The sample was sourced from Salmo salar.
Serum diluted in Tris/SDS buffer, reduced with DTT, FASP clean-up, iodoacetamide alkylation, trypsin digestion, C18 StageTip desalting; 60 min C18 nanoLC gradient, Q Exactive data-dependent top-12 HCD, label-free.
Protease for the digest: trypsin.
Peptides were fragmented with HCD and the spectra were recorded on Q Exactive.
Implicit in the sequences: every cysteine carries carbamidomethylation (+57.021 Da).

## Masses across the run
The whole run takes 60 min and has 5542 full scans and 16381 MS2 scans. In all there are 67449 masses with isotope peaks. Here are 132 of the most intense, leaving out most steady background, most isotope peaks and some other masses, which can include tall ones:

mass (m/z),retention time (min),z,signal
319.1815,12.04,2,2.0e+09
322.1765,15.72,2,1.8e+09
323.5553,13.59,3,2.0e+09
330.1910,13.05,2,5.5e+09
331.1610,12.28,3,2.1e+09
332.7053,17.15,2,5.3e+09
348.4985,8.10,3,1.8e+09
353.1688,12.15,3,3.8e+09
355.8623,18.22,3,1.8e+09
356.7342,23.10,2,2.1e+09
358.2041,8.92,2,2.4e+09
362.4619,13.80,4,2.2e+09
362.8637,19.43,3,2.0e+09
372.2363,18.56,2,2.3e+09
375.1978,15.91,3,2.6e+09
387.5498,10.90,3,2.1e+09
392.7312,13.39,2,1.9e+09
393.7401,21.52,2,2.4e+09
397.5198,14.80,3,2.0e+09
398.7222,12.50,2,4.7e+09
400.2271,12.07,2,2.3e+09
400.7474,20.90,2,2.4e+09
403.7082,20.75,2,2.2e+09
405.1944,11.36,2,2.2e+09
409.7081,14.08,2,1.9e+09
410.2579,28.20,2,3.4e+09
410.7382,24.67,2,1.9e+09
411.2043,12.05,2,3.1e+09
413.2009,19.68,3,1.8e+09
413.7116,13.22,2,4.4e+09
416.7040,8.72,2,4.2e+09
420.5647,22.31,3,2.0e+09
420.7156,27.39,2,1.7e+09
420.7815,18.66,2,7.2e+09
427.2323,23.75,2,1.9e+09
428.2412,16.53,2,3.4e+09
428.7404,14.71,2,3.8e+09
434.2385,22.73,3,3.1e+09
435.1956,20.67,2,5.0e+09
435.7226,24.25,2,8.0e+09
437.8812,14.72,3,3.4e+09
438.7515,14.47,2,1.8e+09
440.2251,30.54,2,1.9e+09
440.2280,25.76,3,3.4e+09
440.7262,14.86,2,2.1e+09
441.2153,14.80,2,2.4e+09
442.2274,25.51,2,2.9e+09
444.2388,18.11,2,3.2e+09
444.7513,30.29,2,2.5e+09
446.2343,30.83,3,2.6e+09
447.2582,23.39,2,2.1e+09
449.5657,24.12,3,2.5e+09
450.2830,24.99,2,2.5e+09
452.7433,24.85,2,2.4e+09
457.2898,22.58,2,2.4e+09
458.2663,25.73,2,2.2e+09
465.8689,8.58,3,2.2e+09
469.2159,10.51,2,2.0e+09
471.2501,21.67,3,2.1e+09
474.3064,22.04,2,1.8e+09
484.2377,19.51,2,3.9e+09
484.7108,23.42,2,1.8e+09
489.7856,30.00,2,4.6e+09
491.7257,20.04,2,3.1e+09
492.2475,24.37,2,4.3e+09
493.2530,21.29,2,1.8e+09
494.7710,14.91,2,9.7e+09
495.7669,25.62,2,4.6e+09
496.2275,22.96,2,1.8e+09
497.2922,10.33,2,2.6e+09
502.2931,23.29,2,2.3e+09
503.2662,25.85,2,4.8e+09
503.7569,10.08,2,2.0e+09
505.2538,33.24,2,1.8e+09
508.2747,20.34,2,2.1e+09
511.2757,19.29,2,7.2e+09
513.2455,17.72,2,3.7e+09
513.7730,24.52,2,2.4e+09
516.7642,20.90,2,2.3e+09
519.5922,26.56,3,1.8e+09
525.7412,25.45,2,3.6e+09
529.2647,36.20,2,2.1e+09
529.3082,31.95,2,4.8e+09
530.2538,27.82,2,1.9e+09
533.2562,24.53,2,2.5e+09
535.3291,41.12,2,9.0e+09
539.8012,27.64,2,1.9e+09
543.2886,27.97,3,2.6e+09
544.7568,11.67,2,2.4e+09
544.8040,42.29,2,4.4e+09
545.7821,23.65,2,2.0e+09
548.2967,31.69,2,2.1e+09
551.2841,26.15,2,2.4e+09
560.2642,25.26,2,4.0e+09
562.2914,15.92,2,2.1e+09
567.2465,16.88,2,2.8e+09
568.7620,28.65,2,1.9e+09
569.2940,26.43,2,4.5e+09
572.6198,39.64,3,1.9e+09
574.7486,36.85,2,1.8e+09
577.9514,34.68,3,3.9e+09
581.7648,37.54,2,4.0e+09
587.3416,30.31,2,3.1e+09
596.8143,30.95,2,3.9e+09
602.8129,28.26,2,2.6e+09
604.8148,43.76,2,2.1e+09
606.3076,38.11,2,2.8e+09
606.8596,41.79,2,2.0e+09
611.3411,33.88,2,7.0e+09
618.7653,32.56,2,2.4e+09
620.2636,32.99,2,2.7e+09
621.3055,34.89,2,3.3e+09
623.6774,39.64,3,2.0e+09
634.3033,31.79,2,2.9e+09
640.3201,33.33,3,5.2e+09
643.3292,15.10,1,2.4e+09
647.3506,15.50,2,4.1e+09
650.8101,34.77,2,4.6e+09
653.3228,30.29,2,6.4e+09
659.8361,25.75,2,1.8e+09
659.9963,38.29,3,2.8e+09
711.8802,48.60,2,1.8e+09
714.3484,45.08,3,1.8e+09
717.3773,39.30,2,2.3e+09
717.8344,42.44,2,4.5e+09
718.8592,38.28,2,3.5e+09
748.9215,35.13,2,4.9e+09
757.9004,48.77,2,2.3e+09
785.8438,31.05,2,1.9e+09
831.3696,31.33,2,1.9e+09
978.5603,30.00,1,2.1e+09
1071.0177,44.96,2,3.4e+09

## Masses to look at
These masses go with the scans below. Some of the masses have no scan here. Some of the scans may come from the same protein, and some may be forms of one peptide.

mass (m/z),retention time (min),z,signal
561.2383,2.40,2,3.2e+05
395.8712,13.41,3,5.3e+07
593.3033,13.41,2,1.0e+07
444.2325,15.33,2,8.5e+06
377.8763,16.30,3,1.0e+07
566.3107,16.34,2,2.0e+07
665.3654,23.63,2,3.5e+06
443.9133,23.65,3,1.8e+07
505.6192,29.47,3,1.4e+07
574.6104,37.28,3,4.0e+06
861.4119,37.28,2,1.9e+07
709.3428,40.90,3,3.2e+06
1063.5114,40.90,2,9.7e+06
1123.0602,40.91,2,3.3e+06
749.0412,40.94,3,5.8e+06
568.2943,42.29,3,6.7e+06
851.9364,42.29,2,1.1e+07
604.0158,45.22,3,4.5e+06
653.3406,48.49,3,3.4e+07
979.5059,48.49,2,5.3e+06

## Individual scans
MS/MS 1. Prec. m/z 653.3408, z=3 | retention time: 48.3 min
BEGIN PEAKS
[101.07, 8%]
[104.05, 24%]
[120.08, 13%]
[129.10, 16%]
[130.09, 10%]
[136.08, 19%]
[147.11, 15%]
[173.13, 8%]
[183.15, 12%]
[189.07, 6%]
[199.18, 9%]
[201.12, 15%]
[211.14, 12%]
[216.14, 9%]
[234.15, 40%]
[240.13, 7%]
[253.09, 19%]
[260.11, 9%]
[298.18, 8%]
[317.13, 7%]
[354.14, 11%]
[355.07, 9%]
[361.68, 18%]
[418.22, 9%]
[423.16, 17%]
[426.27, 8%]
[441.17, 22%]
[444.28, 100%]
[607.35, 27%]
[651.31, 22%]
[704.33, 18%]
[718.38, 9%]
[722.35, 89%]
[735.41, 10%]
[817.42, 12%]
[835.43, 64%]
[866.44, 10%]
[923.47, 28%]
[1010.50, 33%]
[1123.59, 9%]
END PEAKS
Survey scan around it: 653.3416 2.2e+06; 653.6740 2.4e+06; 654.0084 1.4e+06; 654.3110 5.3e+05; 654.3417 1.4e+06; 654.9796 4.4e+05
Sequence: DHTSPLAIISGMQYPLSK [0.99]
From: Apolipoprotein B-100 (LOC106571178, A0A1S3M854)
Annotated peaks: 147.11 -> y1, 234.15 -> y2, 444.28 -> y4, 607.35 -> y5, 735.41 -> y6, 866.44 -> y7, 923.47 -> y8, 1010.50 -> y9, 1123.59 -> y10, 253.09 -> b2, 354.14 -> b3, 441.17 -> b4, 651.31 -> b6, 722.35 -> b7, 361.68 -> b7^2+, 835.43 -> b8, 418.22 -> b8^2+, 129.10 -> y1-18, 130.09 -> y1-17, 216.14 -> y2-18, 426.27 -> y4-18, 718.38 -> y6-17, 423.16 -> b4-18, 704.33 -> b7-18, 817.42 -> b8-18, 173.13 -> internal IS-28, 183.15 -> internal PL-28, 189.07 -> internal GM, 201.12 -> internal IS, 211.14 -> internal PL, 260.11 -> internal MQ, 298.18 -> internal SPL, 317.13 -> internal GMQ, 101.07 -> imm. Q, 104.05 -> imm. M, 136.08 -> imm. Y

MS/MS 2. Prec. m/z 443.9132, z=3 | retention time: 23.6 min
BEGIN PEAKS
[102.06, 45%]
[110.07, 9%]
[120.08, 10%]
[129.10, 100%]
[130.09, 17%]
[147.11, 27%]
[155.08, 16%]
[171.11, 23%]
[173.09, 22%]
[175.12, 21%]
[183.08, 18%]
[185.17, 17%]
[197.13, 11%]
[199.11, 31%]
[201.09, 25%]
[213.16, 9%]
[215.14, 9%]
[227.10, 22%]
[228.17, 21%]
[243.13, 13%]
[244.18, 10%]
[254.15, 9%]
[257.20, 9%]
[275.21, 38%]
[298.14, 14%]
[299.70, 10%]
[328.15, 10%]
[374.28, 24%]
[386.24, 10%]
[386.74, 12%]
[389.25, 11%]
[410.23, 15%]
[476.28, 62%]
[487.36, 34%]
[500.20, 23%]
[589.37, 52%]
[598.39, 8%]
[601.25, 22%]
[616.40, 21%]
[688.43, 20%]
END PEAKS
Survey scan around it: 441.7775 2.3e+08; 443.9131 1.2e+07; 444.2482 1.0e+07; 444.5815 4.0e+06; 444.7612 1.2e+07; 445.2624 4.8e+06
Sequence: TPEASDLELVKK [0.99]
From: Apolipoprotein B-100 (LOC106571178, A0A1S3M854)
Annotated peaks: 147.11 -> y1, 275.21 -> y2, 374.28 -> y3, 487.36 -> y4, 244.18 -> y4^2+, 616.40 -> y5, 410.23 -> y11^3+, 199.11 -> b2, 328.15 -> b3, 601.25 -> b6, 129.10 -> y1-18, 130.09 -> y1-17, 257.20 -> y2-18, 598.39 -> y5-18, 299.70 -> y5-18^2+, 171.11 -> a2, 298.14 -> internal PEA, 500.20 -> internal PEASD, 102.06 -> imm. E
Probably co-isolated: EAVLSTLR [z=2] - 175.12 -> y1, 201.09 -> b2, 389.25 -> y3, 476.28 -> y4, 589.37 -> y5, 688.43 -> y6

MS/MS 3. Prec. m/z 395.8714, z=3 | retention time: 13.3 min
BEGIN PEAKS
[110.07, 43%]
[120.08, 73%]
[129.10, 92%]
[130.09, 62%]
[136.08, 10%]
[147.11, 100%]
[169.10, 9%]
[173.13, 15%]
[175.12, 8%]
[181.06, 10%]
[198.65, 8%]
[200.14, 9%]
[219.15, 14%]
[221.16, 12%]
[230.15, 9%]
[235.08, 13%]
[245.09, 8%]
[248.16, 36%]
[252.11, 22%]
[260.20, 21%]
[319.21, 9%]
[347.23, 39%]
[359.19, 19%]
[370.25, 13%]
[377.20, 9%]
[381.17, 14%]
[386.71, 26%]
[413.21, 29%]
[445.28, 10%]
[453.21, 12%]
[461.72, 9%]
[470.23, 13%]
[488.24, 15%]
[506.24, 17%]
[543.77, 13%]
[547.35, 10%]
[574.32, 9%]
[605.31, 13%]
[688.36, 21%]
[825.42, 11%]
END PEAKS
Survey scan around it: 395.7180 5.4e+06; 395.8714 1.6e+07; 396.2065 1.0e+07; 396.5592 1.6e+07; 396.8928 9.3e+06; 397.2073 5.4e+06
Sequence: VFNHNEANLK [0.99]
From: Apolipoprotein B-100 (LOC106571178, A0A1S3M854)
Annotated peaks: 147.11 -> y1, 260.20 -> y2, 445.28 -> y4, 574.32 -> y5, 688.36 -> y6, 825.42 -> y7, 413.21 -> y7^2+, 470.23 -> y8^2+, 543.77 -> y9^2+, 129.10 -> y1-18, 130.09 -> y1-17, 461.72 -> y8-17^2+, 219.15 -> a2, 252.11 -> internal NH, 110.07 -> imm. H, 120.08 -> imm. F
Probably co-isolated: AKVAVNVEETK [z=3] - 200.14 -> b2, 248.16 -> y2, 370.25 -> b4, 377.20 -> y3, 506.24 -> y4, 605.31 -> y5

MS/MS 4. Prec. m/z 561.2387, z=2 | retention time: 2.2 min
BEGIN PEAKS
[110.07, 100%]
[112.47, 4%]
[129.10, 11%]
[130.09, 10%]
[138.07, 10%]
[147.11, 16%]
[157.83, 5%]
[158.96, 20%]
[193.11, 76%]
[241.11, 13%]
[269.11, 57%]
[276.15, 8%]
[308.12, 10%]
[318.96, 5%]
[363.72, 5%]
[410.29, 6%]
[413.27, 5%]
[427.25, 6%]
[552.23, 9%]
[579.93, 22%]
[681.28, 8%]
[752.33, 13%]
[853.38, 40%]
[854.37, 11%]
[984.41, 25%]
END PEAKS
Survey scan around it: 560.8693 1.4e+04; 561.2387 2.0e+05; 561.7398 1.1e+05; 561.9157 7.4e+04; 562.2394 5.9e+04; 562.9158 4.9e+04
Sequence: HMTAGSCTEK [0.99]
From: Apolipoprotein B-100 (LOC106571178, A0A1S3M854)
Annotated peaks: 147.11 -> y1, 276.15 -> y2, 681.28 -> y6, 752.33 -> y7, 853.38 -> y8, 984.41 -> y9, 269.11 -> b2, 129.10 -> y1-18, 130.09 -> y1-17, 241.11 -> a2, 552.23 -> precursor-18^2+, 110.07 -> imm. H

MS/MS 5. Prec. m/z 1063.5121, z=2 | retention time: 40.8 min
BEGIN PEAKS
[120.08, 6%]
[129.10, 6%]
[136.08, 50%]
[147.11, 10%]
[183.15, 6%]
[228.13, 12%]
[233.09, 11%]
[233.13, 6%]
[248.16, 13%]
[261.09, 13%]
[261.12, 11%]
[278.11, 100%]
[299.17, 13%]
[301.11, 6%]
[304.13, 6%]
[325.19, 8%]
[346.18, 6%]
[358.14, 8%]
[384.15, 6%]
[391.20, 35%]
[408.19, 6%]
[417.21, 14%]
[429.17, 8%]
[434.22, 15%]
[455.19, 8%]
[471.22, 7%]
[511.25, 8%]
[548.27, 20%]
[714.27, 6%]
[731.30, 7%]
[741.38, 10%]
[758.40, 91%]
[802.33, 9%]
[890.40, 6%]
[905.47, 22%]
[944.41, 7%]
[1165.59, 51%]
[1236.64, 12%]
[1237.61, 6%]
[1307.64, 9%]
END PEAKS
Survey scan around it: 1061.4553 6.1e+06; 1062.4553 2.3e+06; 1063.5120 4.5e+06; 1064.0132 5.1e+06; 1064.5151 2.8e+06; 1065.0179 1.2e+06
Sequence: YNLAGDNAAAPYFPLNGETK [0.99]
From: Apolipoprotein B-100 (LOC106571178, A0A1S3M854)
Annotated peaks: 147.11 -> y1, 248.16 -> y2, 434.22 -> y4, 548.27 -> y5, 758.40 -> y7, 905.47 -> y8, 1165.59 -> y10, 278.11 -> b2, 391.20 -> b3, 890.40 -> b9, 129.10 -> y1-18, 741.38 -> y7-17, 261.09 -> b2-17, 731.30 -> b7-17, 802.33 -> b8-17, 944.41 -> b10-17, 228.13 -> internal NL, 233.13 -> internal PY-28, 261.12 -> internal PY, 299.17 -> internal NLA, 301.11 -> internal DNA, 325.19 -> internal PLN, 358.14 -> internal AGDN, 408.19 -> internal PYF, 511.25 -> internal PLNGE, 120.08 -> imm. F, 136.08 -> imm. Y

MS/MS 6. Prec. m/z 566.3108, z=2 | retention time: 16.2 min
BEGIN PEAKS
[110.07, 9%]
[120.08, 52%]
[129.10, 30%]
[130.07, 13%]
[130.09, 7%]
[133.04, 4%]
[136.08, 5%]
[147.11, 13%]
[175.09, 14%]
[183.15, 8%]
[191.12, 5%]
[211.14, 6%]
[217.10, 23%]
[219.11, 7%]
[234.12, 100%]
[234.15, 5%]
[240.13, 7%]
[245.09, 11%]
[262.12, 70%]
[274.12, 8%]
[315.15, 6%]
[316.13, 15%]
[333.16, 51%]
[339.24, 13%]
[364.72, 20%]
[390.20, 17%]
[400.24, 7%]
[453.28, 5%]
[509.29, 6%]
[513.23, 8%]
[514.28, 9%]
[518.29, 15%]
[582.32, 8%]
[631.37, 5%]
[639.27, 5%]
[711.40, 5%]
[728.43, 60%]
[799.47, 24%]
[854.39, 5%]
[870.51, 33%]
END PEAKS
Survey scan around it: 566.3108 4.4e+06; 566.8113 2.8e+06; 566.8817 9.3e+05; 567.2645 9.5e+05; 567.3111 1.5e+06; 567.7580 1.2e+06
Sequence: NFAAPLKNEK [0.99]
From: Apolipoprotein B-100 (LOC106571178, A0A1S3M854)
Annotated peaks: 147.11 -> y1, 390.20 -> y3, 518.29 -> y4, 631.37 -> y5, 728.43 -> y6, 364.72 -> y6^2+, 799.47 -> y7, 400.24 -> y7^2+, 870.51 -> y8, 509.29 -> y9^2+, 262.12 -> b2, 333.16 -> b3, 129.10 -> y1-18, 130.09 -> y1-17, 711.40 -> y6-17, 245.09 -> b2-17, 315.15 -> b3-18, 316.13 -> b3-17, 234.12 -> a2, 183.15 -> internal PL-28, 191.12 -> internal FA-28, 211.14 -> internal PL, 219.11 -> internal FA, 240.13 -> internal AAP, 339.24 -> internal PLK, 453.28 -> internal PLKN, 582.32 -> internal PLKNE, 120.08 -> imm. F

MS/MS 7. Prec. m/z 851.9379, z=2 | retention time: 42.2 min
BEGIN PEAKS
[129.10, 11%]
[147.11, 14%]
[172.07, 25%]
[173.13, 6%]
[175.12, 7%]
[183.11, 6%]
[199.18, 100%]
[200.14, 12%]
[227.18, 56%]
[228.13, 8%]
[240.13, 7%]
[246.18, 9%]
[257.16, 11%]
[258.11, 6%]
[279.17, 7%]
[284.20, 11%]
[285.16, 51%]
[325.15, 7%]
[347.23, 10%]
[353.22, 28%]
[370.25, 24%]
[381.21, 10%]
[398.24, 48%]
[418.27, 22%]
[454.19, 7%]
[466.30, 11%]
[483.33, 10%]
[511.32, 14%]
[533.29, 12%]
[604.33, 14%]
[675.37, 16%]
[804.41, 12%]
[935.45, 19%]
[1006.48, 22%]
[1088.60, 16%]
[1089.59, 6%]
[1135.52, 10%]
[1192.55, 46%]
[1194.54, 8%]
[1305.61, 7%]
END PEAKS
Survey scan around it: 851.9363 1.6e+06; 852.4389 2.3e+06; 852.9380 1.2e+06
Sequence: IIGNIGEAMEAADATVK [0.99]
From: Apolipoprotein B-100 (LOC106571178, A0A1S3M854)
Annotated peaks: 147.11 -> y1, 246.18 -> y2, 347.23 -> y3, 418.27 -> y4, 533.29 -> y5, 604.33 -> y6, 675.37 -> y7, 804.41 -> y8, 935.45 -> y9, 1006.48 -> y10, 1192.55 -> y12, 227.18 -> b2, 284.20 -> b3, 398.24 -> b4, 511.32 -> b5, 129.10 -> y1-18, 381.21 -> b4-17, 199.18 -> a2, 370.25 -> a4, 483.33 -> a5, 172.07 -> internal GN, 200.14 -> internal NI-28, 228.13 -> internal NI, 258.11 -> internal GEA, 285.16 -> internal IGN

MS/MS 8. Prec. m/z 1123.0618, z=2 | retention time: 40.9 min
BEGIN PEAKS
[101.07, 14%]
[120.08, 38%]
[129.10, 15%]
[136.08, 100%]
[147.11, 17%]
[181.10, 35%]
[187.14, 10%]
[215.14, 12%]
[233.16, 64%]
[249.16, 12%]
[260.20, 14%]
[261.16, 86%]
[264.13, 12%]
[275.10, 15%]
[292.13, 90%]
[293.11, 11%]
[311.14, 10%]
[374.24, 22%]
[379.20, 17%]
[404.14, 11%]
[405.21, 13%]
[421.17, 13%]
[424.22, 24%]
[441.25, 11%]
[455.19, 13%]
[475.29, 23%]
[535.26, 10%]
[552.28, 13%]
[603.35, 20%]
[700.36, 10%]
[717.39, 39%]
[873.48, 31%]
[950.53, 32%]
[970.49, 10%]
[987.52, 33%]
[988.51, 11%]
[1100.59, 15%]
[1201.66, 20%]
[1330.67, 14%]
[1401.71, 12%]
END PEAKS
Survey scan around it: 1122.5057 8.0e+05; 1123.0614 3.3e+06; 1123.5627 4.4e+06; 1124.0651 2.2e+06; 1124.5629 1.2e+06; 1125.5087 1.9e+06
Sequence: FLYQYEAETLNGVNGATNLK [0.99]
From: Apolipoprotein B-100 (LOC106571178, A0A1S3M854)
Annotated peaks: 147.11 -> y1, 260.20 -> y2, 374.24 -> y3, 475.29 -> y4, 603.35 -> y6, 717.39 -> y7, 873.48 -> y9, 987.52 -> y10, 1100.59 -> y11, 1201.66 -> y12, 261.16 -> b2, 424.22 -> b3, 552.28 -> b4, 129.10 -> y1-18, 700.36 -> y7-17, 970.49 -> y10-17, 535.26 -> b4-17, 233.16 -> a2, 187.14 -> internal TL-28, 215.14 -> internal TL, 264.13 -> internal YQ-28, 275.10 -> internal YE-18, 292.13 -> internal YQ, 293.11 -> internal YE, 405.21 -> internal LYQ, 421.17 -> internal QYE, 455.19 -> internal YQY, 101.07 -> imm. Q, 120.08 -> imm. F, 136.08 -> imm. Y

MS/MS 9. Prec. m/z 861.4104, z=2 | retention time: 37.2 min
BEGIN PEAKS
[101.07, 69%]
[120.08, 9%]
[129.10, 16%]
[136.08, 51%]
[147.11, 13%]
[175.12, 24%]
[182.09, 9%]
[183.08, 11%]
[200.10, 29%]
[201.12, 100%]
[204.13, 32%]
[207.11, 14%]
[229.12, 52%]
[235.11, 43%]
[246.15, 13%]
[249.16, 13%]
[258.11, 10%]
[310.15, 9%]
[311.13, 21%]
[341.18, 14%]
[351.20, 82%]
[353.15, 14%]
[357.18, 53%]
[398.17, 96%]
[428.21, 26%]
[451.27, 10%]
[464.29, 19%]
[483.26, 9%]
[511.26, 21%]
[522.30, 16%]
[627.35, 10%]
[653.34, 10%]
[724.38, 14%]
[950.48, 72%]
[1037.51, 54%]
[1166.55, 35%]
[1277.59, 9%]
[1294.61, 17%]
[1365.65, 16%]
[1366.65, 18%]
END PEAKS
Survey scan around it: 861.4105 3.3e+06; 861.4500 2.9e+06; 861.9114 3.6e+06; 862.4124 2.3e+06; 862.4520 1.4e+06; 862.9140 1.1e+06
Sequence: DLQAQESPEAMAYLR [0.99]
From: Apolipoprotein B-100 (LOC106571178, A0A1S3M854)
Annotated peaks: 175.12 -> y1, 451.27 -> y3, 522.30 -> y4, 653.34 -> y5, 724.38 -> y6, 950.48 -> y8, 1037.51 -> y9, 1166.55 -> y10, 1294.61 -> y11, 1365.65 -> y12, 229.12 -> b2, 357.18 -> b3, 428.21 -> b4, 1277.59 -> y11-17, 201.12 -> a2, 200.10 -> internal QA, 207.11 -> internal AY-28, 235.11 -> internal AY, 258.11 -> internal QE, 101.07 -> imm. Q, 136.08 -> imm. Y, 1366.65 -> y12 13C

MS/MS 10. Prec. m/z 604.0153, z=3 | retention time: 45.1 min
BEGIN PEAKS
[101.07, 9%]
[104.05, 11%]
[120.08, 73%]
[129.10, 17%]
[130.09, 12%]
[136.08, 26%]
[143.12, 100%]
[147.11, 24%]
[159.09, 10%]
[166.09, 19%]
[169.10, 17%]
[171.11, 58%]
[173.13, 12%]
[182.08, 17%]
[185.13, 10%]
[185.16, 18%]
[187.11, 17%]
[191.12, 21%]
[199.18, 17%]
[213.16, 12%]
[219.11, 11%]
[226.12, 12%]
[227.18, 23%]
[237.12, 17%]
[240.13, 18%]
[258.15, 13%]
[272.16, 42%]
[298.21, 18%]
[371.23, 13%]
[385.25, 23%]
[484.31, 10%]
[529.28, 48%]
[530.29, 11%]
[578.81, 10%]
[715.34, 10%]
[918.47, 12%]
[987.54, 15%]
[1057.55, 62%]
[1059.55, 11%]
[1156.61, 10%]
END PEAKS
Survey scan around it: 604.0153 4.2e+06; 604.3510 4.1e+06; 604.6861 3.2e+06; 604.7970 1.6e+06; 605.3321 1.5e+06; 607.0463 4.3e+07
Sequence: GIVSALIVPALEEEKNK [0.85]
From: Apolipoprotein B-100 (LOC106571178, A0A1S3M854)
Annotated peaks: 147.11 -> y1, 1057.55 -> y9, 529.28 -> y9^2+, 1156.61 -> y10, 578.81 -> y10^2+, 171.11 -> b2, 129.10 -> y1-18, 130.09 -> y1-17, 143.12 -> a2, 240.13 -> internal VSA-18, 258.15 -> internal VSA, 272.16 -> internal SAL, 298.21 -> internal ALI, 371.23 -> internal IVSA, 385.25 -> internal SALI

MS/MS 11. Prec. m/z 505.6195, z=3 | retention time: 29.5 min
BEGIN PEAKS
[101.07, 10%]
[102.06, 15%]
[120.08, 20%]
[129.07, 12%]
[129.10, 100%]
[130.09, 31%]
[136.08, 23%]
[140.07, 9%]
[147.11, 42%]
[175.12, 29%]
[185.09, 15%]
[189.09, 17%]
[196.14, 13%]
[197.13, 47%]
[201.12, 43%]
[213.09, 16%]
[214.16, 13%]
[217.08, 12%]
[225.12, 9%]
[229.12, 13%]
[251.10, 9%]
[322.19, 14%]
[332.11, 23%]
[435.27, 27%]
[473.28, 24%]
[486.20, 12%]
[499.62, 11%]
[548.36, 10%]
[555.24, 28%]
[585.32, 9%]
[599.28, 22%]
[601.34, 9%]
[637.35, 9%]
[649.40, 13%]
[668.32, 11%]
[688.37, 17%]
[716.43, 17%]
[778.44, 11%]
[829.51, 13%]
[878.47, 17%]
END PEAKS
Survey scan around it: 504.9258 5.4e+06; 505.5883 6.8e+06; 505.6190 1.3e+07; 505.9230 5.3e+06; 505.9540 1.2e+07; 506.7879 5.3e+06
Sequence: QLSEDILDKQVVK [0.90]
From: Apolipoprotein B-100 (LOC106571178, A0A1S3M854)
Annotated peaks: 147.11 -> y1, 716.43 -> y6, 829.51 -> y7, 637.35 -> y11^2+, 129.10 -> y1-18, 130.09 -> y1-17, 585.32 -> y10-17^2+, 225.12 -> b2-17, 555.24 -> b5-18, 668.32 -> b6-18, 101.07 -> a1, 214.16 -> a2, 499.62 -> precursor-18^3+, 332.11 -> internal SED, 102.06 -> imm. E

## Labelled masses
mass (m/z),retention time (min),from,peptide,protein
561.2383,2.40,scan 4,HMTAGSCTEK,Apolipoprotein B-100 (A0A1S3M854)
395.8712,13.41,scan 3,VFNHNEANLK,Apolipoprotein B-100 (A0A1S3M854)
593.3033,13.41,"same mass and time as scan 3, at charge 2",VFNHNEANLK,Apolipoprotein B-100 (A0A1S3M854)
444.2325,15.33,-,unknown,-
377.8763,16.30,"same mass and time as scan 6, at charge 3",NFAAPLKNEK,Apolipoprotein B-100 (A0A1S3M854)
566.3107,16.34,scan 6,NFAAPLKNEK,Apolipoprotein B-100 (A0A1S3M854)
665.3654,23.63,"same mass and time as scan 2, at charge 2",TPEASDLELVKK,Apolipoprotein B-100 (A0A1S3M854)
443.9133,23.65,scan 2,TPEASDLELVKK,Apolipoprotein B-100 (A0A1S3M854)
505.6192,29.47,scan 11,QLSEDILDKQVVK,Apolipoprotein B-100 (A0A1S3M854)
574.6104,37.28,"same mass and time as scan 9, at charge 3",DLQAQESPEAMAYLR,Apolipoprotein B-100 (A0A1S3M854)
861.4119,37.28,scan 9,DLQAQESPEAMAYLR,Apolipoprotein B-100 (A0A1S3M854)
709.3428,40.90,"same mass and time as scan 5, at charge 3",YNLAGDNAAAPYFPLNGETK,Apolipoprotein B-100 (A0A1S3M854)
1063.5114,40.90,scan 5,YNLAGDNAAAPYFPLNGETK,Apolipoprotein B-100 (A0A1S3M854)
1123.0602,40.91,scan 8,FLYQYEAETLNGVNGATNLK,Apolipoprotein B-100 (A0A1S3M854)
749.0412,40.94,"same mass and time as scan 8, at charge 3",FLYQYEAETLNGVNGATNLK,Apolipoprotein B-100 (A0A1S3M854)
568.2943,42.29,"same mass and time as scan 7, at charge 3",IIGNIGEAMEAADATVK,Apolipoprotein B-100 (A0A1S3M854)
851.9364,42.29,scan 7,IIGNIGEAMEAADATVK,Apolipoprotein B-100 (A0A1S3M854)
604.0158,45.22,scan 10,GIVSALIVPALEEEKNK,Apolipoprotein B-100 (A0A1S3M854)
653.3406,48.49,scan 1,DHTSPLAIISGMQYPLSK,Apolipoprotein B-100 (A0A1S3M854)
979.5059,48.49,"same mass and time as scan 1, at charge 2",DHTSPLAIISGMQYPLSK,Apolipoprotein B-100 (A0A1S3M854)

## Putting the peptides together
- Scans 1, 2, 3, 4, 5, 6, 7, 8, 9, 10 and 11: 11 peptides of Apolipoprotein B-100 (LOC106571178, A0A1S3M854). These scans cover residues 44-63, 151-167, 209-226, 244-253, 287-296, 481-497, 558-569, 731-740, 761-775, 977-996 and 1195-1207 of its 3313 residues.